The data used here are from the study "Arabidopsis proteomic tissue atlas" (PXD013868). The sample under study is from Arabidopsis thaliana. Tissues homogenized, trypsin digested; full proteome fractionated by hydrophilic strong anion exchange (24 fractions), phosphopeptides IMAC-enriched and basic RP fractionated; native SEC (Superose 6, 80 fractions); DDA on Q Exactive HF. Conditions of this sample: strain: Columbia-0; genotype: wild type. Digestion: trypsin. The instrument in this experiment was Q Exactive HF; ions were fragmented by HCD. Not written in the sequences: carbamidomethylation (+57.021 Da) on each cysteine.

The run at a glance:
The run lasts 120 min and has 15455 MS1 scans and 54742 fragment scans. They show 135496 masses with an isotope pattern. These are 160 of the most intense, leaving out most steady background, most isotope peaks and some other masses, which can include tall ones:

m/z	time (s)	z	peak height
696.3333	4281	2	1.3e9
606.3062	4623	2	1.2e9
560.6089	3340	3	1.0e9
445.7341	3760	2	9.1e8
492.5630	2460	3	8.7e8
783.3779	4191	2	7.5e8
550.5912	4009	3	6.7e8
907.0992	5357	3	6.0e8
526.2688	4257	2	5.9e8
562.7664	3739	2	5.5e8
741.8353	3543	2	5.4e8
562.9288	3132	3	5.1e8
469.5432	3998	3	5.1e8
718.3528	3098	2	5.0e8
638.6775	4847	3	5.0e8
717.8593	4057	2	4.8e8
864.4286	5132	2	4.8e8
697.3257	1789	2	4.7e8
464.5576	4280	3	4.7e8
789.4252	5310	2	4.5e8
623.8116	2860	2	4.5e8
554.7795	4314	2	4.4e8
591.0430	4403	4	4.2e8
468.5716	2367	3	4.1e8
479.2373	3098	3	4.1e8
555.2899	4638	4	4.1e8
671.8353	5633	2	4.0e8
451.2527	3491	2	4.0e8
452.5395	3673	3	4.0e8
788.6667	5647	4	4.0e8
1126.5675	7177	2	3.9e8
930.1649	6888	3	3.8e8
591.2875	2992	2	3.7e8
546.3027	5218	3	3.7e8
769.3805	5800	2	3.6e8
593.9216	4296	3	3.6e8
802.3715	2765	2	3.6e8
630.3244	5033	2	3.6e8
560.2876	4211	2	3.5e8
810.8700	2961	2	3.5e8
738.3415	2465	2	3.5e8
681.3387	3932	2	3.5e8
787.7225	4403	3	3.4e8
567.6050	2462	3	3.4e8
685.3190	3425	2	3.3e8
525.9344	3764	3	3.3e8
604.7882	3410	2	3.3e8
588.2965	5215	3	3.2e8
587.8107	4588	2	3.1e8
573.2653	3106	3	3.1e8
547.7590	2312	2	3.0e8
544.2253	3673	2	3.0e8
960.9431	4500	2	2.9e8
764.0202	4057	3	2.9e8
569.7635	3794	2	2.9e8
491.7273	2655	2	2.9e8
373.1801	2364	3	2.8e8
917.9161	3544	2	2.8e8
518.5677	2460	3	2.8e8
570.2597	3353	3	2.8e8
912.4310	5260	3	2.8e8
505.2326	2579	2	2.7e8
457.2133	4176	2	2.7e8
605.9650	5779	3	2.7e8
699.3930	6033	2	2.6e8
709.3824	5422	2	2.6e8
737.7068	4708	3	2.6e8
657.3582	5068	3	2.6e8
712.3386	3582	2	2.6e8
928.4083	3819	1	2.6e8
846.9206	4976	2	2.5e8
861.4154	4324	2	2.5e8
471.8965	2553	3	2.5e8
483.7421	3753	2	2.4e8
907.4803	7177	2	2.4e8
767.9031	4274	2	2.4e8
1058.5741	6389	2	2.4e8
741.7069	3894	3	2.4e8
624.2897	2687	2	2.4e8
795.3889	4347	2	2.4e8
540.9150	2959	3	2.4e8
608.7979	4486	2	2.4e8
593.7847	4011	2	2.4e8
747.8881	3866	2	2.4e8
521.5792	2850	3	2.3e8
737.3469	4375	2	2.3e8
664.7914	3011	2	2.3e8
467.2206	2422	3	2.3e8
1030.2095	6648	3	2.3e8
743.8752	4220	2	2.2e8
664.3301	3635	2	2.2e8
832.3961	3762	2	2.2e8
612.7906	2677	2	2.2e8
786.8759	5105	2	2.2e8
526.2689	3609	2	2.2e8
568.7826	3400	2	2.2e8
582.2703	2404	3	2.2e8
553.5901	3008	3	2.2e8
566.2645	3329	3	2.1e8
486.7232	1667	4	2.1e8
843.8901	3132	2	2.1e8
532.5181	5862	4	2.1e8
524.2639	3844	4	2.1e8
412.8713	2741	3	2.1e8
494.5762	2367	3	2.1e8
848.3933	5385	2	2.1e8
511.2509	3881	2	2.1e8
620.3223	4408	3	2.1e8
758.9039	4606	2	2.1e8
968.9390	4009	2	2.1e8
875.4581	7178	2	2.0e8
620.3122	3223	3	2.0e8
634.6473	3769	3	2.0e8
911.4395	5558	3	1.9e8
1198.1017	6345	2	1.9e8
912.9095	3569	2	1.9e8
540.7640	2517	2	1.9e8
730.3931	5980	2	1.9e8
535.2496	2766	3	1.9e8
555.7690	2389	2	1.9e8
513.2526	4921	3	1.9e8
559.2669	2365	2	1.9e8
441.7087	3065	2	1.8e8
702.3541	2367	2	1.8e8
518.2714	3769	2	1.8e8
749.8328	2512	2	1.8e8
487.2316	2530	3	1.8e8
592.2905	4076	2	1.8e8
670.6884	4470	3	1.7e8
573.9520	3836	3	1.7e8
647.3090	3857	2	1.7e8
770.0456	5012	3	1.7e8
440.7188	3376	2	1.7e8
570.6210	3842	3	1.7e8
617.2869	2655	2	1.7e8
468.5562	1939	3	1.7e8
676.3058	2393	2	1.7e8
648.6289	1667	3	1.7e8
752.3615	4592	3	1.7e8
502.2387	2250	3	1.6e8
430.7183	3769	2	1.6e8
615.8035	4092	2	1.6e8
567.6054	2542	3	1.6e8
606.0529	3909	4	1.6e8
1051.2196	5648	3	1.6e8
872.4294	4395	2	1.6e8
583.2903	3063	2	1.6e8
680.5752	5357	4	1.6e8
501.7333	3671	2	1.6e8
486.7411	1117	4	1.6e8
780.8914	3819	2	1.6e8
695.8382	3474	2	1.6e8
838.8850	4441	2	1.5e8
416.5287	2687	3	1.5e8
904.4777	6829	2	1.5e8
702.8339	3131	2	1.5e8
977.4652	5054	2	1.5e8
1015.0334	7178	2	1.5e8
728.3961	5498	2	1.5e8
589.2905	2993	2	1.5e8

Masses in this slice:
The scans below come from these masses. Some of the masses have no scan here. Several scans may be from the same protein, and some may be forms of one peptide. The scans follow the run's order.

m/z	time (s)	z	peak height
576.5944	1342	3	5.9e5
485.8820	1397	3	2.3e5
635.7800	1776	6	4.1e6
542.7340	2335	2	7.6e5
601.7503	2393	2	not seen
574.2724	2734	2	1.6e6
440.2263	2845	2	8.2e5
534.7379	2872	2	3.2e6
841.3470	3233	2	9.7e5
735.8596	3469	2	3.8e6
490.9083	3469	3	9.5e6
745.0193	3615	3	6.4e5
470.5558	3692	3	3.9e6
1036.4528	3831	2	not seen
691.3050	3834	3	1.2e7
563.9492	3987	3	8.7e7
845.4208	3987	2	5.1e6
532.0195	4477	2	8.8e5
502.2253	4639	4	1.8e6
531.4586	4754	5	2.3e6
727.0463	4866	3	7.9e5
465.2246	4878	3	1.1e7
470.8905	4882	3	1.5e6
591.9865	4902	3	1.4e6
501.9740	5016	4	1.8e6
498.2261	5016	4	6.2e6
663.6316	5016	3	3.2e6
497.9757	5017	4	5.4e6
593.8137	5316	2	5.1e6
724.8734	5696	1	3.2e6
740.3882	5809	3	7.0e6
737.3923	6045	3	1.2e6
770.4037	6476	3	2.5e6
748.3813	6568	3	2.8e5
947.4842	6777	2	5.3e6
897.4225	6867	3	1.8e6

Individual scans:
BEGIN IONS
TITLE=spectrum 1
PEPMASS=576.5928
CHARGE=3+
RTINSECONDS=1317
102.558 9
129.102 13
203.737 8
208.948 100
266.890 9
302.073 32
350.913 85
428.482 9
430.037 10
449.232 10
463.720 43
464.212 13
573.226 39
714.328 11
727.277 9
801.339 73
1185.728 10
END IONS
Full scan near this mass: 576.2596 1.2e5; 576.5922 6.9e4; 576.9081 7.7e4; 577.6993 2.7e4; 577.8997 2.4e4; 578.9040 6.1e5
Sequence: DRDADIDPNEHSSAGK with an M+1 precursor
How sure: tentative, 60%
From: AT-hook motif nuclear-localized protein 22 (AHL22, O22130), if the peptide is right
Peak assignments:
m/z 449.23: y5
m/z 463.72: y9 2+
m/z 573.23: b5
m/z 801.34: b7
m/z 129.10: y1-H2O

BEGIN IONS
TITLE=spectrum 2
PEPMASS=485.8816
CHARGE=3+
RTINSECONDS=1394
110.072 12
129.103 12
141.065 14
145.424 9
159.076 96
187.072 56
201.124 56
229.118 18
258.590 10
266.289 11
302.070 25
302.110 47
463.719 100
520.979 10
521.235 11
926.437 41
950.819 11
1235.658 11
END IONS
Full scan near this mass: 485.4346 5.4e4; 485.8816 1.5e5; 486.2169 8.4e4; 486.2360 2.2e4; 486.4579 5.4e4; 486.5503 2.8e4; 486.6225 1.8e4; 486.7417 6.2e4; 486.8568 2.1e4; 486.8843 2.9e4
Sequence: DADIDPNEHSSAGK
How sure: tentative, 60%
From: AT-hook motif nuclear-localized protein 22 (AHL22, O22130), if the peptide is right
Peak assignments:
m/z 926.44: y9
m/z 463.72: y9 2+
m/z 521.24: y10 2+
m/z 187.07: b2
m/z 129.10: y1-H2O
m/z 159.08: a2
m/z 201.12: DI-CO internal
m/z 229.12: DI internal
m/z 110.07: Imm-H

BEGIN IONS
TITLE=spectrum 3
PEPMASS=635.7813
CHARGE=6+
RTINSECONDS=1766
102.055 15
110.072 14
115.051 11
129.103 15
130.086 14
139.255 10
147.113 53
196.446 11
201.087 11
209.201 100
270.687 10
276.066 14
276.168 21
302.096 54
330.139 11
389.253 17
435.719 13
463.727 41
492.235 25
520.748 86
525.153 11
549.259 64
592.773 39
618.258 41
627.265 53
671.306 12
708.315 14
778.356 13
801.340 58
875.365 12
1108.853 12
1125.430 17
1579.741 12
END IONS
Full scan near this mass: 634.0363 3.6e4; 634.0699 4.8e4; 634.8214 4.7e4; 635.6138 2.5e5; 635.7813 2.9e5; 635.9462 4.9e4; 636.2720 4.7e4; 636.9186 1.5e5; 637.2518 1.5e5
Sequence: DRDADIDPNEHSSAGKDQSTPGSGGESGGGGGGDNHITR with an M+2 precursor
How sure: tentative, 55%
From: AT-hook motif nuclear-localized protein 22 (AHL22, O22130), if the peptide is right
Peak assignments:
m/z 276.17: y2
m/z 389.25: y3
m/z 463.73: y9 2+
m/z 492.24: y10 2+
m/z 520.75: y11 2+
m/z 549.26: y12 2+
m/z 592.77: y13 2+
m/z 801.34: b7
m/z 115.05: GG internal
m/z 102.06: Imm-E
m/z 110.07: Imm-H

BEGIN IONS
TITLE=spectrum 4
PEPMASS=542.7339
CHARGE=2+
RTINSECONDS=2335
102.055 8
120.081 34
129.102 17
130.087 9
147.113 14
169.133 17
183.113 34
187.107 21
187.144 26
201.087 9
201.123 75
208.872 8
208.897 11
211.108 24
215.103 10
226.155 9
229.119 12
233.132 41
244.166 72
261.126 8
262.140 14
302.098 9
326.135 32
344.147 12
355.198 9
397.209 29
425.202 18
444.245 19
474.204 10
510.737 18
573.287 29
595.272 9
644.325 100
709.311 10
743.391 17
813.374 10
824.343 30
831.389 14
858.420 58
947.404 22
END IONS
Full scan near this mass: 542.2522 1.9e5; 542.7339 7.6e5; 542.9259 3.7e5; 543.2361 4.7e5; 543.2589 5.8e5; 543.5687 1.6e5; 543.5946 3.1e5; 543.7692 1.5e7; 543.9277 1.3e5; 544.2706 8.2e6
Sequence: M[Oxidation]LDNGFEDK
How sure: firm, 99%
From: DEAD-box ATP-dependent RNA helicase 36 (RH36, Q9SA27)
Peak assignments:
m/z 147.11: y1
m/z 262.14: y2
m/z 595.27: y5
m/z 709.31: y6
m/z 824.34: y7
m/z 261.13: b2
m/z 129.10: y1-H2O
m/z 130.09: y1-NH3
m/z 233.13: a2
m/z 510.74: precursor-CH4SO 2+
m/z 102.06: Imm-E
m/z 120.08: Imm-F

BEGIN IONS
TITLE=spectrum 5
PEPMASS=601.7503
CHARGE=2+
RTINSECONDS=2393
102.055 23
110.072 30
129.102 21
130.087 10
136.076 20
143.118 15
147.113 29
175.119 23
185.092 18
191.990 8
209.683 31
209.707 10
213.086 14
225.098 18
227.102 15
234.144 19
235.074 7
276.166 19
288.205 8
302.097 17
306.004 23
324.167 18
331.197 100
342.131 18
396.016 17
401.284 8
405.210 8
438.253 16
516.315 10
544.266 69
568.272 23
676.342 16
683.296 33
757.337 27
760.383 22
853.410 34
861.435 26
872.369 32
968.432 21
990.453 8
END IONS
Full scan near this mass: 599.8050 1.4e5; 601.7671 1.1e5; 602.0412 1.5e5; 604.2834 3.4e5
Sequence: M[Oxidation]SDGLDYETR
How sure: firm, 99%
From: 5'-nucleotidase (At2g38680, F4ITW1)
Peak assignments:
m/z 175.12: y1
m/z 276.17: y2
m/z 405.21: y3
m/z 568.27: y4
m/z 683.30: y5
m/z 853.41: y7
m/z 968.43: y8
m/z 235.07: b2
m/z 102.06: Imm-E
m/z 136.08: Imm-Y

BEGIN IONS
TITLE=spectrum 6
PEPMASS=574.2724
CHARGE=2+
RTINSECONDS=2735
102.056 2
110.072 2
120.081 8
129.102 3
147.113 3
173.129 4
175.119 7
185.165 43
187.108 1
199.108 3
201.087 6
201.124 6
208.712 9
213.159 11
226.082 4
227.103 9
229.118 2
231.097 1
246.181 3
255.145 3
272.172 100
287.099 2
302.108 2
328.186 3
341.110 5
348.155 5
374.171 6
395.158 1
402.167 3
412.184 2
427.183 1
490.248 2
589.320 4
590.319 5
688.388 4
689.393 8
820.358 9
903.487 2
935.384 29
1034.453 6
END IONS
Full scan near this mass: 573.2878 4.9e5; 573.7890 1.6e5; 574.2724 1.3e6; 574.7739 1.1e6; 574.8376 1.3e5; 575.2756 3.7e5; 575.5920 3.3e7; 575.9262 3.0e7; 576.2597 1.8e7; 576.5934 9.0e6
Sequence: IVDGNFDDPR
How sure: good, 90%
Other possibilities: VIDGNFDDPR (speculative, 5%)
From: Inorganic pyrophosphatase TTM2 (TTM2, Q9C664)
Peak assignments for the first candidate:
m/z 175.12: y1
m/z 272.17: y2
m/z 820.36: y7
m/z 935.38: y8
m/z 1034.45: y9
m/z 213.16: b2
m/z 328.19: b3
m/z 255.15: y2-NH3
m/z 402.17: y7-NH3 2+
m/z 185.17: a2
m/z 287.10: DGN internal
m/z 120.08: Imm-F

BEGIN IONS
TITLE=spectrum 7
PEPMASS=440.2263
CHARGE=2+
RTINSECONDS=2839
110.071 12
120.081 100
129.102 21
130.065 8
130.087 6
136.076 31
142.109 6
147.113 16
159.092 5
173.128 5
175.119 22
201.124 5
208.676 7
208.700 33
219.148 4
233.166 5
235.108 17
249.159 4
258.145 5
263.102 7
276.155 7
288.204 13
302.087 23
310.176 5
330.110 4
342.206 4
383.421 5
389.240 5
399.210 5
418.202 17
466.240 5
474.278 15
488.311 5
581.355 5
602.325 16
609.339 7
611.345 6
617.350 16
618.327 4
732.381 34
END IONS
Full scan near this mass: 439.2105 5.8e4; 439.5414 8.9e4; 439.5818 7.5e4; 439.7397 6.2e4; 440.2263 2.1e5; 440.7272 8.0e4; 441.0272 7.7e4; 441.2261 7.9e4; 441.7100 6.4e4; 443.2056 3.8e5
Sequence: FDEVLEK
How sure: firm, 99%
From: CYP705A8 (At2g27000, A0A178W1J9)
Peak assignments:
m/z 147.11: y1
m/z 276.16: y2
m/z 389.24: y3
m/z 488.31: y4
m/z 617.35: y5
m/z 732.38: y6
m/z 263.10: b2
m/z 129.10: y1-H2O
m/z 130.09: y1-NH3
m/z 258.15: y2-H2O
m/z 235.11: a2
m/z 120.08: Imm-F

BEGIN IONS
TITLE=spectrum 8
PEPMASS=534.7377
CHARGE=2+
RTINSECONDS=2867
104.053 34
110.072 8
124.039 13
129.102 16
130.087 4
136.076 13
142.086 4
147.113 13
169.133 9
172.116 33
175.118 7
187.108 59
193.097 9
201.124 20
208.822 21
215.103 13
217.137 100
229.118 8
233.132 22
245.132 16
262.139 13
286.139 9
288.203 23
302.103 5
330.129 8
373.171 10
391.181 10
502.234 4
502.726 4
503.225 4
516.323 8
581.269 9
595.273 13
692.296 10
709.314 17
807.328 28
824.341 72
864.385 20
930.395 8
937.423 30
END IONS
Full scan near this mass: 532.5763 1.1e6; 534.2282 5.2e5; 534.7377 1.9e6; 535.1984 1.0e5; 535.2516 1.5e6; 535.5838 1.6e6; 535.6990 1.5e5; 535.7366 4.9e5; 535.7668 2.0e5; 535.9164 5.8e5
Relative to scan 4, this peptide measures about 15.99 Da lighter. Shared peaks include that scan's y1, y2, y5, y6 and y7. Moved by the same mass: scan 4's b2 to 245.13.
Sequence: MLDNGFEDK
How sure: firm, 99%
From: DEAD-box ATP-dependent RNA helicase 36 (RH36, Q9SA27)
Peak assignments:
m/z 147.11: y1
m/z 262.14: y2
m/z 391.18: y3
m/z 595.27: y5
m/z 709.31: y6
m/z 824.34: y7
m/z 937.42: y8
m/z 245.13: b2
m/z 807.33: b7
m/z 129.10: y1-H2O
m/z 130.09: y1-NH3
m/z 373.17: y3-H2O
m/z 692.30: y6-NH3
m/z 217.14: a2
m/z 201.12: LD-CO internal
m/z 229.12: LD internal
m/z 104.05: Imm-M

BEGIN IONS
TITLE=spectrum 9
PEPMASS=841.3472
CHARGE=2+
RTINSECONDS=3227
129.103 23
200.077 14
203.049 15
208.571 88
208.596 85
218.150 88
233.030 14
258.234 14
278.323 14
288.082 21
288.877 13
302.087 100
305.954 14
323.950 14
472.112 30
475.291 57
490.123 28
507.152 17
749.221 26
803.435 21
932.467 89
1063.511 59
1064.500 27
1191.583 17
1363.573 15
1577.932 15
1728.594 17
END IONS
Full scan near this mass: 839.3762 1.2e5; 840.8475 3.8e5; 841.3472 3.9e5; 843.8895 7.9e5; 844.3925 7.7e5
Sequence: no reliable match

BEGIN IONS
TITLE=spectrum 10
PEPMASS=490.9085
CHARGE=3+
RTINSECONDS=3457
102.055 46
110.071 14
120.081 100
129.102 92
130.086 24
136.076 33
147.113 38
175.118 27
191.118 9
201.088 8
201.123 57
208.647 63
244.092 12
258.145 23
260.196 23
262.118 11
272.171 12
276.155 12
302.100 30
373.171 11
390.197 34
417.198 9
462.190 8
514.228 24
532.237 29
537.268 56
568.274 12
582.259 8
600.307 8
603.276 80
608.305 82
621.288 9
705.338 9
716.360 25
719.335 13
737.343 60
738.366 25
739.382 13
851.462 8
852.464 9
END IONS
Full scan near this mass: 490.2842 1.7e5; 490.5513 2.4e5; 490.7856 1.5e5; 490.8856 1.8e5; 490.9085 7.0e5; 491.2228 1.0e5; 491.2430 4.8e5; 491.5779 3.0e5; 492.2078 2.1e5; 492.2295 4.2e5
Sequence: EYKEALEAFNEK
How sure: firm, 99%
From: hypothetical protein (AXX17_At3g09680, A0A384LIF9)
Peak assignments:
m/z 147.11: y1
m/z 276.16: y2
m/z 390.20: y3
m/z 537.27: y4
m/z 608.31: y5
m/z 737.34: y6
m/z 621.29: b5
m/z 129.10: y1-H2O
m/z 130.09: y1-NH3
m/z 258.15: y2-H2O
m/z 373.17: y3-NH3
m/z 719.34: y6-H2O
m/z 532.24: b4-H2O
m/z 603.28: b5-H2O
m/z 716.36: b6-H2O
m/z 102.06: a1
m/z 201.09: EA internal
m/z 244.09: NE internal
m/z 262.12: FN internal
m/z 120.08: Imm-F
m/z 136.08: Imm-Y

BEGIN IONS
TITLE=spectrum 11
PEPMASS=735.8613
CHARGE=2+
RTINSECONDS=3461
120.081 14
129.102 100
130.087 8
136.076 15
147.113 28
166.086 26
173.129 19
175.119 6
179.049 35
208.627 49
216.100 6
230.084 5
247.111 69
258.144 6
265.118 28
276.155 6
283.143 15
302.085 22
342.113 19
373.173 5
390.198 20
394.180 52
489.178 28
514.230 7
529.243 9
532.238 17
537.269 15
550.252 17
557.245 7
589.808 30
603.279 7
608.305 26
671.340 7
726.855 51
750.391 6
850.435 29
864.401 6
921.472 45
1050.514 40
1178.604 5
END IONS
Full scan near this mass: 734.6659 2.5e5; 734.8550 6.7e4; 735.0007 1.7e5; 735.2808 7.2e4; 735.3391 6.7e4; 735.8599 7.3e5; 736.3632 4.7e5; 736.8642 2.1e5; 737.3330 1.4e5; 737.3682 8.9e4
The same neutral mass as scan 10, at another charge and at about the same time. The peaks in common include scan 10's y1, y2, y3, y4 and y5.
Sequence: EYKEALEAFNEK
How sure: firm, 99%
From: hypothetical protein (AXX17_At3g09680, A0A384LIF9)
Peak assignments:
m/z 147.11: y1
m/z 276.16: y2
m/z 390.20: y3
m/z 537.27: y4
m/z 608.31: y5
m/z 850.44: y7
m/z 921.47: y8
m/z 1050.51: y9
m/z 1178.60: y10
m/z 589.81: y10 2+
m/z 671.34: y11 2+
m/z 550.25: b4
m/z 129.10: y1-H2O
m/z 130.09: y1-NH3
m/z 258.14: y2-H2O
m/z 373.17: y3-NH3
m/z 532.24: b4-H2O
m/z 603.28: b5-H2O
m/z 265.12: a2
m/z 726.86: precursor-H2O 2+
m/z 120.08: Imm-F
m/z 136.08: Imm-Y

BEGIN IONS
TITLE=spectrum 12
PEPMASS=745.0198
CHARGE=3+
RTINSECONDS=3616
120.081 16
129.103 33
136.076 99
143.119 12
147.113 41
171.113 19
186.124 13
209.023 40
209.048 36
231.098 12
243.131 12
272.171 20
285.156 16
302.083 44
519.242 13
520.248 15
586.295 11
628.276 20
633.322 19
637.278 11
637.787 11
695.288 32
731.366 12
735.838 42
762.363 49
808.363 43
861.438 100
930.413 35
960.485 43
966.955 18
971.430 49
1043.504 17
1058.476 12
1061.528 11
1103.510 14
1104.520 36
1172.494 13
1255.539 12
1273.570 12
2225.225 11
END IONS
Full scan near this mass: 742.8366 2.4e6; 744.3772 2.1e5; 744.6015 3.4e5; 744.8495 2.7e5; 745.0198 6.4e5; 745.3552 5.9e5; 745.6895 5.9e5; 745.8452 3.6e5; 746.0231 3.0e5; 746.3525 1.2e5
Sequence: YRMDELYSNTVVENDKEK
How sure: firm, 99%
From: Serine/threonine-protein kinase/endoribonuclease IRE1b (IRE1B, Q93VJ2)
Peak assignments:
m/z 147.11: y1
m/z 633.32: y5
m/z 762.36: y6
m/z 861.44: y7
m/z 960.49: y8
m/z 1061.53: y9
m/z 695.29: b5
m/z 808.36: b6
m/z 971.43: b7
m/z 1058.48: b8
m/z 1172.49: b9
m/z 1273.57: b10
m/z 637.28: b10 2+
m/z 129.10: y1-H2O
m/z 1255.54: b10-H2O
m/z 628.28: b10-H2O 2+
m/z 136.08: Imm-Y

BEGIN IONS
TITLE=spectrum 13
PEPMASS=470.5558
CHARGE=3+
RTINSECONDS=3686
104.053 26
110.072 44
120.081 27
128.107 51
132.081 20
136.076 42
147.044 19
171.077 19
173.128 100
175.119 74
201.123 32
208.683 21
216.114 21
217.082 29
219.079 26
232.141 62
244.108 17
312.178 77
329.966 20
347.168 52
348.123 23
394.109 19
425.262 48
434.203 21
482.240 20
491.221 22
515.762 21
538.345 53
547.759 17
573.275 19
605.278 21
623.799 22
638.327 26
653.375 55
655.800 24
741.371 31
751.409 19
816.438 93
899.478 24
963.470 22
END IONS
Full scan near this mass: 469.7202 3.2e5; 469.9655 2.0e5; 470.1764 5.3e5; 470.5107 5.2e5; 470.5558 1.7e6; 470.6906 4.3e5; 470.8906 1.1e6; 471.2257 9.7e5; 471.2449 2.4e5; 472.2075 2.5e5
Sequence: VTDMM[Oxidation]YDLIHR
How sure: firm, 98%
From: Bifunctional aspartokinase/homoserine dehydrogenase 1, chloroplastic (AKHSDH1, Q9SA18)
Peak assignments:
m/z 175.12: y1
m/z 312.18: y2
m/z 425.26: y3
m/z 538.35: y4
m/z 653.38: y5
m/z 816.44: y6
m/z 963.47: y7
m/z 482.24: y7 2+
m/z 547.76: y8 2+
m/z 605.28: y9 2+
m/z 655.80: y10 2+
m/z 201.12: b2
m/z 899.48: y7-CH4SO
m/z 515.76: y8-CH4SO 2+
m/z 573.28: y9-CH4SO 2+
m/z 623.80: y10-CH4SO 2+
m/z 173.13: a2
m/z 217.08: TD internal
m/z 348.12: TDM internal
m/z 394.11: DMM[Oxidation] internal
m/z 104.05: Imm-M
m/z 110.07: Imm-H
m/z 136.08: Imm-Y

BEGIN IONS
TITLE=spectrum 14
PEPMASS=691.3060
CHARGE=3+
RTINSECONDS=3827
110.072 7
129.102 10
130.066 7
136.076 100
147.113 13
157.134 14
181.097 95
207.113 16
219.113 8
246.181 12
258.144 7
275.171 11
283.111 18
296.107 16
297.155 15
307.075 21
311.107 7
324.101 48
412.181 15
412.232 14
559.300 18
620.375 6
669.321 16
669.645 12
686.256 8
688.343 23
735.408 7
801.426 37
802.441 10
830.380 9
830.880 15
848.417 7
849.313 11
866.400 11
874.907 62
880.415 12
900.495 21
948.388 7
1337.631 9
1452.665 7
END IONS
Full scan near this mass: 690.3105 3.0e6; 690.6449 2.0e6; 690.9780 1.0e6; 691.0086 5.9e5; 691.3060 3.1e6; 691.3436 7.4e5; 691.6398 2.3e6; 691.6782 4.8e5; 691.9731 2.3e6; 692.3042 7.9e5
Sequence: YCPAQDCNYVIEFHQK
How sure: firm, 99%
From: Probable E3 ubiquitin-protein ligase ARI13 (ARI13, Q9FFN9)
Peak assignments:
m/z 147.11: y1
m/z 275.17: y2
m/z 412.23: y3
m/z 559.30: y4
m/z 688.34: y5
m/z 801.43: y6
m/z 900.50: y7
m/z 1337.63: y10
m/z 669.32: y10 2+
m/z 1452.67: y11
m/z 874.91: y14 2+
m/z 324.10: b2
m/z 129.10: y1-H2O
m/z 258.14: y2-NH3
m/z 866.40: y14-NH3 2+
m/z 296.11: a2
m/z 297.16: PAQ internal
m/z 412.18: PAQD internal
m/z 686.26: PAQDCN internal
m/z 110.07: Imm-H
m/z 136.08: Imm-Y

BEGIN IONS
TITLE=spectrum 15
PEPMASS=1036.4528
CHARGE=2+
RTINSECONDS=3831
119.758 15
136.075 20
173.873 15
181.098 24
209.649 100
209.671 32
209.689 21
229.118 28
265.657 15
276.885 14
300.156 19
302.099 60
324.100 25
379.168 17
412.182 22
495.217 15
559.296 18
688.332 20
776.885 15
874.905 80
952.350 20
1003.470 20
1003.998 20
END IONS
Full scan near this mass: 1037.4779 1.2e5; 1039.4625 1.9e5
Same neutral mass as scan 14, in a different charge state and at about the same time. The peaks in common include scan 14's b2, y4, y5 and y14 2+.
Sequence: YCPAQDCNYVIEFHQK
How sure: tentative, 60%
From: Probable E3 ubiquitin-protein ligase ARI13 (ARI13, Q9FFN9), if the peptide is right
Peak assignments:
m/z 559.30: y4
m/z 688.33: y5
m/z 874.91: y14 2+
m/z 324.10: b2
m/z 412.18: PAQD internal
m/z 136.08: Imm-Y

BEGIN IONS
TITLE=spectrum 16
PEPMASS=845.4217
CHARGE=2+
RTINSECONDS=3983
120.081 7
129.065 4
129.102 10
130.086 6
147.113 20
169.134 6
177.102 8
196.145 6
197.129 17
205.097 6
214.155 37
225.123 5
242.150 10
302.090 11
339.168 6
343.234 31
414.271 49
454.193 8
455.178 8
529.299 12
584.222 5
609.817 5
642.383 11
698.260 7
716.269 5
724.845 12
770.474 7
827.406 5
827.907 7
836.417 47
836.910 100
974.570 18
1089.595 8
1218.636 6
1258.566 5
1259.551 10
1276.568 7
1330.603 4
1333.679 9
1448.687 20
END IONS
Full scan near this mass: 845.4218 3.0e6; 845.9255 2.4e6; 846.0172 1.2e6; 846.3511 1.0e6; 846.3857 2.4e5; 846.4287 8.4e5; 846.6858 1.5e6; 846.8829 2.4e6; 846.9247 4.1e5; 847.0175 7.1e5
Sequence: QIDDEDGFKLDAPVK
How sure: firm, 99%
From: Bifunctional aspartokinase/homoserine dehydrogenase 1, chloroplastic (AKHSDH1, Q9SA18)
Peak assignments:
m/z 147.11: y1
m/z 343.23: y3
m/z 414.27: y4
m/z 529.30: y5
m/z 642.38: y6
m/z 770.47: y7
m/z 974.57: y9
m/z 1089.60: y10
m/z 1218.64: y11
m/z 609.82: y11 2+
m/z 1333.68: y12
m/z 1448.69: y13
m/z 724.85: y13 2+
m/z 242.15: b2
m/z 716.27: b6
m/z 1276.57: b11
m/z 129.10: y1-H2O
m/z 130.09: y1-NH3
m/z 225.12: b2-NH3
m/z 339.17: b3-H2O
m/z 454.19: b4-H2O
m/z 455.18: b4-NH3
m/z 584.22: b5-NH3
m/z 698.26: b6-H2O
m/z 1258.57: b11-H2O
m/z 1259.55: b11-NH3
m/z 214.16: a2
m/z 836.42: precursor-H2O 2+
m/z 836.91: precursor-NH3 2+
m/z 169.13: PV-CO internal
m/z 177.10: GF-CO internal
m/z 197.13: PV internal
m/z 205.10: GF internal
m/z 120.08: Imm-F

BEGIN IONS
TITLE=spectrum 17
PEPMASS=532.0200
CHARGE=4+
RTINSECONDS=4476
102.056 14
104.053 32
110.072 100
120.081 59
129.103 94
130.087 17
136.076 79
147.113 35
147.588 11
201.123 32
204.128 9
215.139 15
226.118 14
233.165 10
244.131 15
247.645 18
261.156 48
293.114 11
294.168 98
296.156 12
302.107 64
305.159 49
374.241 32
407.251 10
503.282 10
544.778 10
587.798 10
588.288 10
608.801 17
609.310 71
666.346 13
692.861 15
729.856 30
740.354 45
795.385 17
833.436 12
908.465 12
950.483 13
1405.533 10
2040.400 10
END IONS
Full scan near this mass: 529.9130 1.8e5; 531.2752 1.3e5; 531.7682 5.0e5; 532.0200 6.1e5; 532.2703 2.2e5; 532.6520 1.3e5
Sequence: RHLSDMPIHELEYELNK with an M+1 precursor
How sure: firm, 99%
From: Cleavage and polyadenylation specificity factor subunit 1 (CPSF160, Q9FGR0)
Peak assignments:
m/z 147.11: y1
m/z 261.16: y2
m/z 374.24: y3
m/z 503.28: y4
m/z 666.35: y5
m/z 795.39: y6
m/z 908.47: y7
m/z 587.80: y9 2+
m/z 692.86: y11 2+
m/z 294.17: b2
m/z 147.59: b2 2+
m/z 407.25: b3
m/z 204.13: b3 2+
m/z 247.65: b4 2+
m/z 609.31: b5
m/z 305.16: b5 2+
m/z 740.35: b6
m/z 950.48: b8
m/z 608.80: b10 2+
m/z 729.86: b12 2+
m/z 129.10: y1-H2O
m/z 130.09: y1-NH3
m/z 244.13: y2-NH3
m/z 296.16: b5-H2O 2+
m/z 201.12: LS internal
m/z 293.11: EY internal
m/z 102.06: Imm-E
m/z 104.05: Imm-M
m/z 110.07: Imm-H
m/z 136.08: Imm-Y

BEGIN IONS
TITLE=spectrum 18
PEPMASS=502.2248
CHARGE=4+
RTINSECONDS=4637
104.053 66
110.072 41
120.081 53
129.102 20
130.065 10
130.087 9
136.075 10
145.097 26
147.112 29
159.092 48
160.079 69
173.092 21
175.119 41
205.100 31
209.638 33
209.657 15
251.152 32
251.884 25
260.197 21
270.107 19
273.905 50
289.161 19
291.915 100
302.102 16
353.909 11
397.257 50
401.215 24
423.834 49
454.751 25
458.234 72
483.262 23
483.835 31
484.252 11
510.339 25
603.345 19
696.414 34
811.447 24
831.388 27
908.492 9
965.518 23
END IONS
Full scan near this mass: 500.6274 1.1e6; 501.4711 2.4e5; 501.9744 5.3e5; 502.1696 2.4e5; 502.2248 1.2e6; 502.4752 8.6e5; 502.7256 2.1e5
Sequence: MTSM[Oxidation]HCFEGPDWLHLK with an M+1 precursor
How sure: fair, 70%
Other possibilities: M[Oxidation]TSMHCFEGPDWLHLK with an M+1 precursor (speculative, 30%)
From: Cleavage and polyadenylation specificity factor subunit 1 (CPSF160, Q9FGR0)
Peak assignments for the first candidate:
m/z 147.11: y1
m/z 260.20: y2
m/z 397.26: y3
m/z 510.34: y4
m/z 696.41: y5
m/z 811.45: y6
m/z 908.49: y7
m/z 454.75: y7 2+
m/z 965.52: y8
m/z 483.26: y8 2+
m/z 129.10: y1-H2O
m/z 130.09: y1-NH3
m/z 205.10: a2
m/z 251.15: LH internal
m/z 270.11: GPD internal
m/z 104.05: Imm-M
m/z 110.07: Imm-H
m/z 120.08: Imm-F
m/z 159.09: Imm-W

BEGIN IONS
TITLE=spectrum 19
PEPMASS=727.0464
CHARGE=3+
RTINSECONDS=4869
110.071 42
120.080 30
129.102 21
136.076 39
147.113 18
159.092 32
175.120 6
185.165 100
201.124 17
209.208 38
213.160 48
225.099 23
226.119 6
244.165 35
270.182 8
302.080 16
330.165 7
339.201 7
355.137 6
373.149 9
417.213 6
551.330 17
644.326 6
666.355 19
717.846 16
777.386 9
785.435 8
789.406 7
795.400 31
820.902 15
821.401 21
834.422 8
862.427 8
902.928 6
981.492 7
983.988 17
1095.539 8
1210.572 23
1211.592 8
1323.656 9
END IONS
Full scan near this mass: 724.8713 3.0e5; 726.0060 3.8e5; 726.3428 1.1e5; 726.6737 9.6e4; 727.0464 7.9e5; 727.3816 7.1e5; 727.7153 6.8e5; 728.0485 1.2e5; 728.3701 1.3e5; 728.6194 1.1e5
Sequence: VLGSVTDLALDNSVEN[Deamidated]GHLPK
How sure: firm, 99%
From: Bifunctional aspartokinase/homoserine dehydrogenase 1, chloroplastic (AKHSDH1, Q9SA18)
Peak assignments:
m/z 147.11: y1
m/z 244.17: y2
m/z 551.33: y5
m/z 666.36: y6
m/z 795.40: y7
m/z 981.49: y9
m/z 1095.54: y10
m/z 1210.57: y11
m/z 1323.66: y12
m/z 862.43: y16 2+
m/z 983.99: y19 2+
m/z 213.16: b2
m/z 270.18: b3
m/z 785.44: b8
m/z 129.10: y1-H2O
m/z 777.39: y7-H2O
m/z 339.20: b4-H2O
m/z 902.93: b18-H2O 2+
m/z 185.17: a2
m/z 201.12: VT internal
m/z 330.17: TDL internal
m/z 110.07: Imm-H

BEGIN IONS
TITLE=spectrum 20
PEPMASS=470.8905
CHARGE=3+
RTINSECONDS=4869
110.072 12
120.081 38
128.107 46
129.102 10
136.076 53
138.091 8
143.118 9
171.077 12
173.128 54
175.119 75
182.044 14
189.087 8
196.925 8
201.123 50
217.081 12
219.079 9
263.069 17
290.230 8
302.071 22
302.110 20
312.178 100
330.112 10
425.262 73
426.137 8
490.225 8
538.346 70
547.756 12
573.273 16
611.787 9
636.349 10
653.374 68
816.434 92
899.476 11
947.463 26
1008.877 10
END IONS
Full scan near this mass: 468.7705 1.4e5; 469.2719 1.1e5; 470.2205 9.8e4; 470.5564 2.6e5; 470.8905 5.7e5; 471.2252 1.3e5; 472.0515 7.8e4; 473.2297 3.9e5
Sequence: VTDM[Oxidation]MYDLIHR with an M+1 precursor
How sure: good, 85%
Other possibilities: VTDMM[Oxidation]YDLIHR with an M+1 precursor (speculative, 15%)
From: Bifunctional aspartokinase/homoserine dehydrogenase 1, chloroplastic (AKHSDH1, Q9SA18)
Peak assignments for the first candidate:
m/z 175.12: y1
m/z 312.18: y2
m/z 425.26: y3
m/z 538.35: y4
m/z 653.37: y5
m/z 816.43: y6
m/z 547.76: y8 2+
m/z 201.12: b2
m/z 636.35: y5-NH3
m/z 173.13: a2
m/z 189.09: TD-CO internal
m/z 217.08: TD internal
m/z 263.07: DM[Oxidation] internal
m/z 110.07: Imm-H
m/z 136.08: Imm-Y

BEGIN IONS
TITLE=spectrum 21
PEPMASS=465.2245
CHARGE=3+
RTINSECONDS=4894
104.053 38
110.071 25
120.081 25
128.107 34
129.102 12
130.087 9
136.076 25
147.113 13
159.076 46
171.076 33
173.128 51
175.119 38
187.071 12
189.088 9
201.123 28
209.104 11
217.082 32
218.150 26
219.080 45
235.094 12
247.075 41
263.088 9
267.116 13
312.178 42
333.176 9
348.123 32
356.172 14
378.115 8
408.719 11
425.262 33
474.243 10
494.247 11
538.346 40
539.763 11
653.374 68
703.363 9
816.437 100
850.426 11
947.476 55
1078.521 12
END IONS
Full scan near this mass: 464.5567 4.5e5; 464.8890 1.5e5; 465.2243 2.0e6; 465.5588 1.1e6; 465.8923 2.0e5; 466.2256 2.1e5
Relative to scan 13, the neutral mass is about 15.99 Da lighter. Recurring here: that scan's b2, y1, y2, y3, y4, y5 and y6. Shifted by that mass, divided by the ion's charge: that scan's y7 to 947.48, y7 2+ to 474.24, y8 2+ to 539.76.
Sequence: VTDMMYDLIHR
How sure: firm, 99%
From: Bifunctional aspartokinase/homoserine dehydrogenase 1, chloroplastic (AKHSDH1, Q9SA18)
Peak assignments:
m/z 175.12: y1
m/z 312.18: y2
m/z 425.26: y3
m/z 538.35: y4
m/z 653.37: y5
m/z 816.44: y6
m/z 408.72: y6 2+
m/z 947.48: y7
m/z 474.24: y7 2+
m/z 1078.52: y8
m/z 539.76: y8 2+
m/z 201.12: b2
m/z 173.13: a2
m/z 189.09: TD-CO internal
m/z 217.08: TD internal
m/z 219.08: DM-CO internal
m/z 235.09: MM-CO internal
m/z 247.08: DM internal
m/z 263.09: MM internal
m/z 348.12: TDM internal
m/z 378.12: DMM internal
m/z 104.05: Imm-M
m/z 110.07: Imm-H
m/z 136.08: Imm-Y

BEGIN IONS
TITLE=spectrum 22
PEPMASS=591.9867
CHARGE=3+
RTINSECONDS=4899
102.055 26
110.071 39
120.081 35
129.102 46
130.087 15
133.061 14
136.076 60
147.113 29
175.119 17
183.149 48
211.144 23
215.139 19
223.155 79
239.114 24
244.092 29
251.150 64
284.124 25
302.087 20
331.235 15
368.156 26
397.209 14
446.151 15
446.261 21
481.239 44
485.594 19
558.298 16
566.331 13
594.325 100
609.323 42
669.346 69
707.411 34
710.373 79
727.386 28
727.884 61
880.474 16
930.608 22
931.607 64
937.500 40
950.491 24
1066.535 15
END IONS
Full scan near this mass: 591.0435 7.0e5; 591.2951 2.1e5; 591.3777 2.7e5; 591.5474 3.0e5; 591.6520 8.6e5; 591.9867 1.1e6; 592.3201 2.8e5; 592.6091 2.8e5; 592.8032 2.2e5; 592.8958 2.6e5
Sequence: THELLIEGGLTYDAIK with an M+1 precursor
How sure: firm, 99%
From: 5'-nucleotidase (At2g38680, F4ITW1)
Peak assignments:
m/z 147.11: y1
m/z 331.24: y3
m/z 446.26: y4
m/z 609.32: y5
m/z 710.37: y6
m/z 880.47: y8
m/z 937.50: y9
m/z 1066.54: y10
m/z 239.11: b2
m/z 368.16: b3
m/z 481.24: b4
m/z 594.33: b5
m/z 707.41: b6
m/z 950.49: b9
m/z 129.10: y1-H2O
m/z 130.09: y1-NH3
m/z 566.33: a5
m/z 215.14: LT internal
m/z 244.09: EGG internal
m/z 102.06: Imm-E
m/z 110.07: Imm-H
m/z 136.08: Imm-Y

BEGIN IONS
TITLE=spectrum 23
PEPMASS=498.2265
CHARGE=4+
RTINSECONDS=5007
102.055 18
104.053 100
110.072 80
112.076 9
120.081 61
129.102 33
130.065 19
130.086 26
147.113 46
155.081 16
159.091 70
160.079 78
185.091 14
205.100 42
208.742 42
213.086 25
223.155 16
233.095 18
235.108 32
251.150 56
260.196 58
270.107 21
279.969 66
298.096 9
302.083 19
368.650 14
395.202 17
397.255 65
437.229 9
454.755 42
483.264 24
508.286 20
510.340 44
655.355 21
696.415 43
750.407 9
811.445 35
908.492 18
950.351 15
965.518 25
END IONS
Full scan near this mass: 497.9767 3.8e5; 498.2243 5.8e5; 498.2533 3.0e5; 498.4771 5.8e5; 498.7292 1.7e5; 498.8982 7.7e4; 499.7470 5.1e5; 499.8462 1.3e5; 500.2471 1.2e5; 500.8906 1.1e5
Sequence: MTSMHCFEGPDWLHLK with an M+1 precursor
How sure: firm, 99%
From: Cleavage and polyadenylation specificity factor subunit 1 (CPSF160, Q9FGR0)
Peak assignments:
m/z 147.11: y1
m/z 260.20: y2
m/z 397.26: y3
m/z 510.34: y4
m/z 696.42: y5
m/z 811.45: y6
m/z 908.49: y7
m/z 454.76: y7 2+
m/z 965.52: y8
m/z 483.26: y8 2+
m/z 233.10: b2
m/z 129.10: y1-H2O
m/z 130.09: y1-NH3
m/z 205.10: a2
m/z 155.08: GP internal
m/z 185.09: PD-CO internal
m/z 213.09: PD internal
m/z 223.16: LH-CO internal
m/z 251.15: LH internal
m/z 270.11: GPD internal
m/z 298.10: HC internal
m/z 437.23: WLH internal
m/z 102.06: Imm-E
m/z 104.05: Imm-M
m/z 110.07: Imm-H
m/z 120.08: Imm-F
m/z 159.09: Imm-W

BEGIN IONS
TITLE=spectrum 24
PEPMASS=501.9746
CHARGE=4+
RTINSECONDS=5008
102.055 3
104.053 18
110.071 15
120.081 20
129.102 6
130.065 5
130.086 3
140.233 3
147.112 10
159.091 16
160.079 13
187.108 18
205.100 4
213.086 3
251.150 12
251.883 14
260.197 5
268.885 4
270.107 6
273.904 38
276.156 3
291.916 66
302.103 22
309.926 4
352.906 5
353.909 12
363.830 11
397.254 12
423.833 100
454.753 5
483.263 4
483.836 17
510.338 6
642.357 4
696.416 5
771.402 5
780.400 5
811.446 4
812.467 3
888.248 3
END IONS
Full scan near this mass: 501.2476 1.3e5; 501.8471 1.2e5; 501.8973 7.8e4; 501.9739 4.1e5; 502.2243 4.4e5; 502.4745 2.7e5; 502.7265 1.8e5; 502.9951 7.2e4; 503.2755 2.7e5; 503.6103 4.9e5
Sequence: MTSM[Oxidation]HCFEGPDWLHLK
How sure: fair, 65%
Other possibilities: M[Oxidation]TSMHCFEGPDWLHLK (speculative, 35%)
From: Cleavage and polyadenylation specificity factor subunit 1 (CPSF160, Q9FGR0)
Peak assignments for the first candidate:
m/z 147.11: y1
m/z 260.20: y2
m/z 397.25: y3
m/z 510.34: y4
m/z 696.42: y5
m/z 811.45: y6
m/z 454.75: y7 2+
m/z 483.26: y8 2+
m/z 129.10: y1-H2O
m/z 130.09: y1-NH3
m/z 205.10: a2
m/z 270.11: GPD internal
m/z 102.06: Imm-E
m/z 104.05: Imm-M
m/z 110.07: Imm-H
m/z 120.08: Imm-F
m/z 159.09: Imm-W

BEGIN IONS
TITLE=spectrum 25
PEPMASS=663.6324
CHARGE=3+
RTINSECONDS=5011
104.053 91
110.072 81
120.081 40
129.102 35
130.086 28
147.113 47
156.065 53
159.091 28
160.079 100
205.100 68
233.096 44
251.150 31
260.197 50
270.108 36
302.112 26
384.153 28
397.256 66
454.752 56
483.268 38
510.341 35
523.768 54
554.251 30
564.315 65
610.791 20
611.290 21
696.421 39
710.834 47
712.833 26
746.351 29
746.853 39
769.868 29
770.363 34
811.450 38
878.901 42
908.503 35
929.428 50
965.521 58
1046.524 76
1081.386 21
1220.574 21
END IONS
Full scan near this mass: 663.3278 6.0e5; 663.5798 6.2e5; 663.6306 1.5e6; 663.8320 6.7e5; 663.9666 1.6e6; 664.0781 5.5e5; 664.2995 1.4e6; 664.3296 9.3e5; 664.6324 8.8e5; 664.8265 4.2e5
Sequence: MTSMHCFEGPDWLHLK
How sure: firm, 99%
From: Cleavage and polyadenylation specificity factor subunit 1 (CPSF160, Q9FGR0)
Peak assignments:
m/z 147.11: y1
m/z 260.20: y2
m/z 397.26: y3
m/z 510.34: y4
m/z 696.42: y5
m/z 811.45: y6
m/z 908.50: y7
m/z 454.75: y7 2+
m/z 965.52: y8
m/z 483.27: y8 2+
m/z 769.87: y12 2+
m/z 878.90: y14 2+
m/z 929.43: y15 2+
m/z 233.10: b2
m/z 1081.39: b9
m/z 129.10: y1-H2O
m/z 130.09: y1-NH3
m/z 302.11: b3-H2O
m/z 205.10: a2
m/z 251.15: LH internal
m/z 270.11: GPD internal
m/z 104.05: Imm-M
m/z 110.07: Imm-H
m/z 120.08: Imm-F
m/z 159.09: Imm-W
m/z 770.36: y12 2+ 13C

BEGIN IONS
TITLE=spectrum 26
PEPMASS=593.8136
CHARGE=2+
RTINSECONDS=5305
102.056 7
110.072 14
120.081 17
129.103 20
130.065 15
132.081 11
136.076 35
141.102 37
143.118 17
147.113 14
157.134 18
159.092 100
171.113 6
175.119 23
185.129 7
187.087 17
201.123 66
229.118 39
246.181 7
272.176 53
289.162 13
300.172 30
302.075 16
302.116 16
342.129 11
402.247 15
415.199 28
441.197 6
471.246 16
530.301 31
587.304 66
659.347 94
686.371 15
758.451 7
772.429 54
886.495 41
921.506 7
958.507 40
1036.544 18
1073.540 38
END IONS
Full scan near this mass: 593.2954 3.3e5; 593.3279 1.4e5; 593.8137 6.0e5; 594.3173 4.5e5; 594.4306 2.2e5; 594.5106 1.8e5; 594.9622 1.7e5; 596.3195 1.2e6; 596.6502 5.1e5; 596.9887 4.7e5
Sequence: IDWLEQLNR
How sure: firm, 99%
From: Inorganic pyrophosphatase TTM2 (TTM2, Q9C664)
Peak assignments:
m/z 175.12: y1
m/z 289.16: y2
m/z 402.25: y3
m/z 530.30: y4
m/z 659.35: y5
m/z 772.43: y6
m/z 958.51: y7
m/z 1073.54: y8
m/z 229.12: b2
m/z 415.20: b3
m/z 471.25: y7-NH3 2+
m/z 201.12: a2
m/z 272.18: WL-CO internal
m/z 300.17: WL internal
m/z 302.12: DW internal
m/z 102.06: Imm-E
m/z 159.09: Imm-W

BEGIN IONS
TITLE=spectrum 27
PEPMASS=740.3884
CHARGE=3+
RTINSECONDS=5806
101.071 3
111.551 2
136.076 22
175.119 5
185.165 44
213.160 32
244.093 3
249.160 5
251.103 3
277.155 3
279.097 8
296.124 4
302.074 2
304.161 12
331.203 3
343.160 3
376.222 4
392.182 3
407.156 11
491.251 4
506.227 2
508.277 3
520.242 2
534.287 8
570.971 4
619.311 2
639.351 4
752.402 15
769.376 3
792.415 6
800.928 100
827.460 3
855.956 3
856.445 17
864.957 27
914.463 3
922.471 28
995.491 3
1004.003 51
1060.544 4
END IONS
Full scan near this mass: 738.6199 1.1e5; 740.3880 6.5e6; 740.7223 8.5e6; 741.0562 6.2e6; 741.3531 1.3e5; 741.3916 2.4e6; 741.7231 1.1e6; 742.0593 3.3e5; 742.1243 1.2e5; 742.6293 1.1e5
Sequence: VLYDQPPEFFRPALLEER
How sure: firm, 99%
From: UDP-glycosyltransferase TURAN (TUN, Q8L7M0)
Peak assignments:
m/z 175.12: y1
m/z 304.16: y2
m/z 827.46: y7
m/z 639.35: y10 2+
m/z 752.40: y12 2+
m/z 800.93: y13 2+
m/z 864.96: y14 2+
m/z 922.47: y15 2+
m/z 1004.00: y16 2+
m/z 1060.54: y17 2+
m/z 213.16: b2
m/z 376.22: b3
m/z 491.25: b4
m/z 619.31: b5
m/z 792.42: y13-NH3 2+
m/z 855.96: y14-H2O 2+
m/z 856.45: y14-NH3 2+
m/z 995.49: y16-NH3 2+
m/z 185.17: a2
m/z 244.09: DQ internal
m/z 249.16: LY-CO internal
m/z 251.10: YD-CO internal
m/z 277.16: LY internal
m/z 279.10: YD internal
m/z 392.18: LYD internal
m/z 407.16: YDQ internal
m/z 520.24: LYDQ internal
m/z 101.07: Imm-Q
m/z 136.08: Imm-Y

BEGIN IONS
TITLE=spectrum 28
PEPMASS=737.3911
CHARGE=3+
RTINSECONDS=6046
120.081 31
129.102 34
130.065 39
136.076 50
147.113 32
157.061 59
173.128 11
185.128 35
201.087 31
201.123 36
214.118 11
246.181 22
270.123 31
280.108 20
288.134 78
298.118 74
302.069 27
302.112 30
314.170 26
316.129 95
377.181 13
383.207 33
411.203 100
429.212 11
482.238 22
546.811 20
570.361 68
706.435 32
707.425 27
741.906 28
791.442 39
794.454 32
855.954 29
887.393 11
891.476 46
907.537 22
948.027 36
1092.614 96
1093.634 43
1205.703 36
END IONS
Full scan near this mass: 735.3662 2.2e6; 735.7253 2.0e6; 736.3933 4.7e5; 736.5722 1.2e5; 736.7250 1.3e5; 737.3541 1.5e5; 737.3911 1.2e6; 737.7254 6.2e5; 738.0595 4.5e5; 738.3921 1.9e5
Sequence: EWLAEVNYLGQLSHPNLVK
How sure: firm, 99%
From: Probable serine/threonine-protein kinase PBL17 (PBL17, Q8H1E3)
Peak assignments:
m/z 147.11: y1
m/z 246.18: y2
m/z 570.36: y5
m/z 707.43: y6
m/z 794.45: y7
m/z 907.54: y8
m/z 1092.61: y10
m/z 546.81: y10 2+
m/z 1205.70: y11
m/z 741.91: y13 2+
m/z 791.44: y14 2+
m/z 855.95: y15 2+
m/z 891.48: y16 2+
m/z 948.03: y17 2+
m/z 316.13: b2
m/z 429.21: b3
m/z 129.10: y1-H2O
m/z 298.12: b2-H2O
m/z 411.20: b3-H2O
m/z 482.24: b4-H2O
m/z 288.13: a2
m/z 173.13: LS-CO internal
m/z 185.13: LA internal
m/z 201.09: AE internal
m/z 201.12: LS internal
m/z 214.12: VN internal
m/z 314.17: LAE internal
m/z 377.18: VNY internal
m/z 136.08: Imm-Y

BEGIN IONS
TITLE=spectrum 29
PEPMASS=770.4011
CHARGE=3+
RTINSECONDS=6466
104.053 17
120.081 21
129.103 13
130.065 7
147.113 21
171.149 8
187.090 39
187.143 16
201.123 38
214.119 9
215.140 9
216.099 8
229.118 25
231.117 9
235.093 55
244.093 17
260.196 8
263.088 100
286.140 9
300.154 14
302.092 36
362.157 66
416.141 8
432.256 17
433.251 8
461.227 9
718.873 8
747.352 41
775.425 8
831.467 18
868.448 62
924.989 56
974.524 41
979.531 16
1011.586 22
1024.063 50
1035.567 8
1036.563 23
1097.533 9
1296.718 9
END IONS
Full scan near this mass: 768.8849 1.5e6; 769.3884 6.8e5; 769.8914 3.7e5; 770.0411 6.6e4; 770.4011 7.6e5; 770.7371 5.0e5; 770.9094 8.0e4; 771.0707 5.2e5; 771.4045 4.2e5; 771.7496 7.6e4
Sequence: MMVVLGELGGRDEYSLVEALK
How sure: good, 90%
From: ATP-citrate synthase beta chain protein 2 (ACLB-2, Q9FGX1)
Peak assignments:
m/z 147.11: y1
m/z 260.20: y2
m/z 718.87: y13 2+
m/z 868.45: y16 2+
m/z 924.99: y17 2+
m/z 974.52: y18 2+
m/z 1024.06: y19 2+
m/z 263.09: b2
m/z 362.16: b3
m/z 461.23: b4
m/z 129.10: y1-H2O
m/z 235.09: a2
m/z 201.12: SL internal
m/z 229.12: VE internal
m/z 231.12: MV internal
m/z 300.15: LGE internal
m/z 104.05: Imm-M

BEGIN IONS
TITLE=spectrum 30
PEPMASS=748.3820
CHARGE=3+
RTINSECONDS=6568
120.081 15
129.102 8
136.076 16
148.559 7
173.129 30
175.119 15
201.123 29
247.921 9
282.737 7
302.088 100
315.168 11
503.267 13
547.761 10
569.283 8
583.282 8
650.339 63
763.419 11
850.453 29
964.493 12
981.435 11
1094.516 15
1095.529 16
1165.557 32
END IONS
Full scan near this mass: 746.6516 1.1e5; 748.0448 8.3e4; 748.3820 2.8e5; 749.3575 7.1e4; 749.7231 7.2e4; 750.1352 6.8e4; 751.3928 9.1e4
Sequence: TGATTHPDEALALNSIFAAWR with an M+1 precursor
How sure: good, 90%
From: Probable LRR receptor-like serine/threonine-protein kinase At1g56140 (At1g56140, C0LGH3)
Peak assignments:
m/z 175.12: y1
m/z 503.27: y4
m/z 650.34: y5
m/z 763.42: y6
m/z 850.45: y7
m/z 964.49: y8
m/z 981.44: b10
m/z 1094.52: b11
m/z 547.76: b11 2+
m/z 1165.56: b12
m/z 583.28: b12 2+
m/z 173.13: SI-CO internal
m/z 201.12: SI internal
m/z 315.17: LNS internal
m/z 120.08: Imm-F

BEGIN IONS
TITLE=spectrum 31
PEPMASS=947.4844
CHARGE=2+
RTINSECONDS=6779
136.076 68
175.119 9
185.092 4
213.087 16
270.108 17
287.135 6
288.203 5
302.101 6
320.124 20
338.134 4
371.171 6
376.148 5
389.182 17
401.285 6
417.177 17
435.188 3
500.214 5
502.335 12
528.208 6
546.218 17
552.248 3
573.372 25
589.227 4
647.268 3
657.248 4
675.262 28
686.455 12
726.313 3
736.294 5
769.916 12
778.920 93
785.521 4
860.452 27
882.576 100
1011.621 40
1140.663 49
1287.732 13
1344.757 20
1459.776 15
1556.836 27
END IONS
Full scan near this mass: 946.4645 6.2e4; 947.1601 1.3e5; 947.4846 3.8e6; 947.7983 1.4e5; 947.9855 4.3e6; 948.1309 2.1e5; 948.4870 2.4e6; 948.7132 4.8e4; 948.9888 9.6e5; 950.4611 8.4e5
Sequence: SSYPDGFEEPVIATLLR
How sure: firm, 99%
From: Protein kinase domain-containing protein (At5g14720, A0A384KAM9)
Peak assignments:
m/z 175.12: y1
m/z 288.20: y2
m/z 401.29: y3
m/z 502.34: y4
m/z 573.37: y5
m/z 686.46: y6
m/z 785.52: y7
m/z 882.58: y8
m/z 1011.62: y9
m/z 1140.66: y10
m/z 1287.73: y11
m/z 1344.76: y12
m/z 1459.78: y13
m/z 1556.84: y14
m/z 778.92: y14 2+
m/z 860.45: y15 2+
m/z 338.13: b3
m/z 435.19: b4
m/z 769.92: y14-H2O 2+
m/z 320.12: b3-H2O
m/z 417.18: b4-H2O
m/z 589.23: b6-H2O
m/z 736.29: b7-H2O
m/z 185.09: PD-CO internal
m/z 213.09: PD internal
m/z 270.11: PDG internal
m/z 376.15: YPD internal
m/z 546.22: PDGFE internal
m/z 675.26: PDGFEE internal
m/z 136.08: Imm-Y

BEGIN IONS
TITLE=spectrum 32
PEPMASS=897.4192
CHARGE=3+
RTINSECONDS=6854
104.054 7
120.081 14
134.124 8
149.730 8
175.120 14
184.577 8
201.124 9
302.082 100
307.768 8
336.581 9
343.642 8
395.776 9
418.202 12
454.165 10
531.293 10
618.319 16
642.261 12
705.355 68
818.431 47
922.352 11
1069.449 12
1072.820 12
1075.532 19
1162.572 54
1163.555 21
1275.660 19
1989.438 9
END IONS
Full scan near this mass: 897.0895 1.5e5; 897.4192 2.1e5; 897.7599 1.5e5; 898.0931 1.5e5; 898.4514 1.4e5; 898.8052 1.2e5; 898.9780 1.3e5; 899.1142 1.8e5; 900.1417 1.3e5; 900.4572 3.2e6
Sequence: NHDSPANEGFMTLLSEQISSLNER with an M+1 precursor
How sure: good, 85%
Other possibilities: NHDSPAN[Deamidated]EGFMTLLSEQISSLNER (speculative, 10%)
From: Inorganic pyrophosphatase TTM2 (TTM2, Q9C664)
Peak assignments for the first candidate:
m/z 175.12: y1
m/z 418.20: y3
m/z 531.29: y4
m/z 618.32: y5
m/z 705.36: y6
m/z 818.43: y7
m/z 1075.53: y9
m/z 1162.57: y10
m/z 1275.66: y11
m/z 454.17: b4
m/z 922.35: b9
m/z 1069.45: b10
m/z 642.26: b12-H2O 2+
m/z 201.12: LS internal
m/z 104.05: Imm-M
m/z 120.08: Imm-F

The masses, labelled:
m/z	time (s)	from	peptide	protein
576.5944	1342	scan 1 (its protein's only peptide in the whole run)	DRDADIDPNEHSSAGK with an M+1 precursor (uncertain)	AHL22, if the peptide is right (rests on one peptide)
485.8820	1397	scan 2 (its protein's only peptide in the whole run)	DADIDPNEHSSAGK (uncertain)	AHL22, if the peptide is right (rests on one peptide)
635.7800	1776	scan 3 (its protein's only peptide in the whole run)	DRDADIDPNEHSSAGKDQSTPGSGGESGGGGGGDNHITR with an M+2 precursor (uncertain)	AHL22, if the peptide is right (rests on one peptide)
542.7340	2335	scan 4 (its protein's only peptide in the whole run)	M[Oxidation]LDNGFEDK	RH36 (rests on one peptide)
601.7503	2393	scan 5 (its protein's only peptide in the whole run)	M[Oxidation]SDGLDYETR	5'-nucleotidase (F4ITW1) (rests on one peptide)
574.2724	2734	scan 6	IVDGNFDDPR	TTM2
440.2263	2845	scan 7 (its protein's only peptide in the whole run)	FDEVLEK	CYP705A8 (A0A178W1J9) (rests on one peptide)
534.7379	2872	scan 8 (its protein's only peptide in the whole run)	MLDNGFEDK	RH36 (rests on one peptide)
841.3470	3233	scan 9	unknown	-
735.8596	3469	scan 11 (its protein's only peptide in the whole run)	EYKEALEAFNEK	hypothetical protein (A0A384LIF9) (rests on one peptide)
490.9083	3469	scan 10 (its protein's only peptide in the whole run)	EYKEALEAFNEK	hypothetical protein (A0A384LIF9) (rests on one peptide)
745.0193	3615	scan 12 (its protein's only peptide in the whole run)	YRMDELYSNTVVENDKEK	IRE1B (rests on one peptide)
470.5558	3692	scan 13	VTDMM[Oxidation]YDLIHR	AKHSDH1
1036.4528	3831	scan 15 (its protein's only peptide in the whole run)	YCPAQDCNYVIEFHQK (uncertain)	ARI13, if the peptide is right (rests on one peptide)
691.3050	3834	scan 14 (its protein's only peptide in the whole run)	YCPAQDCNYVIEFHQK	ARI13 (rests on one peptide)
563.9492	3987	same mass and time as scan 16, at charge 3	QIDDEDGFKLDAPVK	AKHSDH1
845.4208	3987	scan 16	QIDDEDGFKLDAPVK	AKHSDH1
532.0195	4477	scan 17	RHLSDMPIHELEYELNK with an M+1 precursor	CPSF160
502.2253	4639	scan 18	MTSM[Oxidation]HCFEGPDWLHLK with an M+1 precursor (site uncertain)	CPSF160
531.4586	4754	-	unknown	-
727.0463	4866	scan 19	VLGSVTDLALDNSVEN[Deamidated]GHLPK	AKHSDH1
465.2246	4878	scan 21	VTDMMYDLIHR	AKHSDH1
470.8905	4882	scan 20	VTDM[Oxidation]MYDLIHR with an M+1 precursor (site uncertain)	AKHSDH1
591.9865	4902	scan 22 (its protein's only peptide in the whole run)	THELLIEGGLTYDAIK with an M+1 precursor	5'-nucleotidase (F4ITW1) (rests on one peptide)
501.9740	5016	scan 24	MTSM[Oxidation]HCFEGPDWLHLK (site uncertain)	CPSF160
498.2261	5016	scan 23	MTSMHCFEGPDWLHLK with an M+1 precursor	CPSF160
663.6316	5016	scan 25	MTSMHCFEGPDWLHLK	CPSF160
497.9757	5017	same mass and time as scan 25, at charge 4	MTSMHCFEGPDWLHLK	CPSF160
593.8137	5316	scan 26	IDWLEQLNR	TTM2
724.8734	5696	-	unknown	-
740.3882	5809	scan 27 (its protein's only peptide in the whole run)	VLYDQPPEFFRPALLEER	TUN (rests on one peptide)
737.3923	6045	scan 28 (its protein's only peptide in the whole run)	EWLAEVNYLGQLSHPNLVK	PBL17 (rests on one peptide)
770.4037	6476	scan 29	MMVVLGELGGRDEYSLVEALK	ACLB-2
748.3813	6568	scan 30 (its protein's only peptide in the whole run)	TGATTHPDEALALNSIFAAWR with an M+1 precursor	At1g56140 (rests on one peptide)
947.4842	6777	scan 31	SSYPDGFEEPVIATLLR	Protein kinase domain-containing protein (A0A384KAM9)
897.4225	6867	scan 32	NHDSPANEGFMTLLSEQISSLNER with an M+1 precursor	TTM2

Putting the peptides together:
- Scans 5 and 22: 2 peptides of 5'-nucleotidase (At2g38680, F4ITW1). These scans cover residues 144-159 and 288-297 of its 344 residues.
- Scans 6, 26 and 32: 3 peptides of Inorganic pyrophosphatase TTM2 (TTM2, Q9C664). These scans cover residues 106-115, 365-373 and 492-515 of its 674 residues.
- Scans 13, 16, 19, 20 and 21: 3 peptides of Bifunctional aspartokinase/homoserine dehydrogenase 1, chloroplastic (AKHSDH1, Q9SA18). These scans cover residues 60-80, 125-135 and 380-394 of its 911 residues.
- Scans 17, 18, 23, 24 and 25: 2 peptides of Cleavage and polyadenylation specificity factor subunit 1 (CPSF160, Q9FGR0). These scans cover residues 159-174 and 813-829 of its 1442 residues.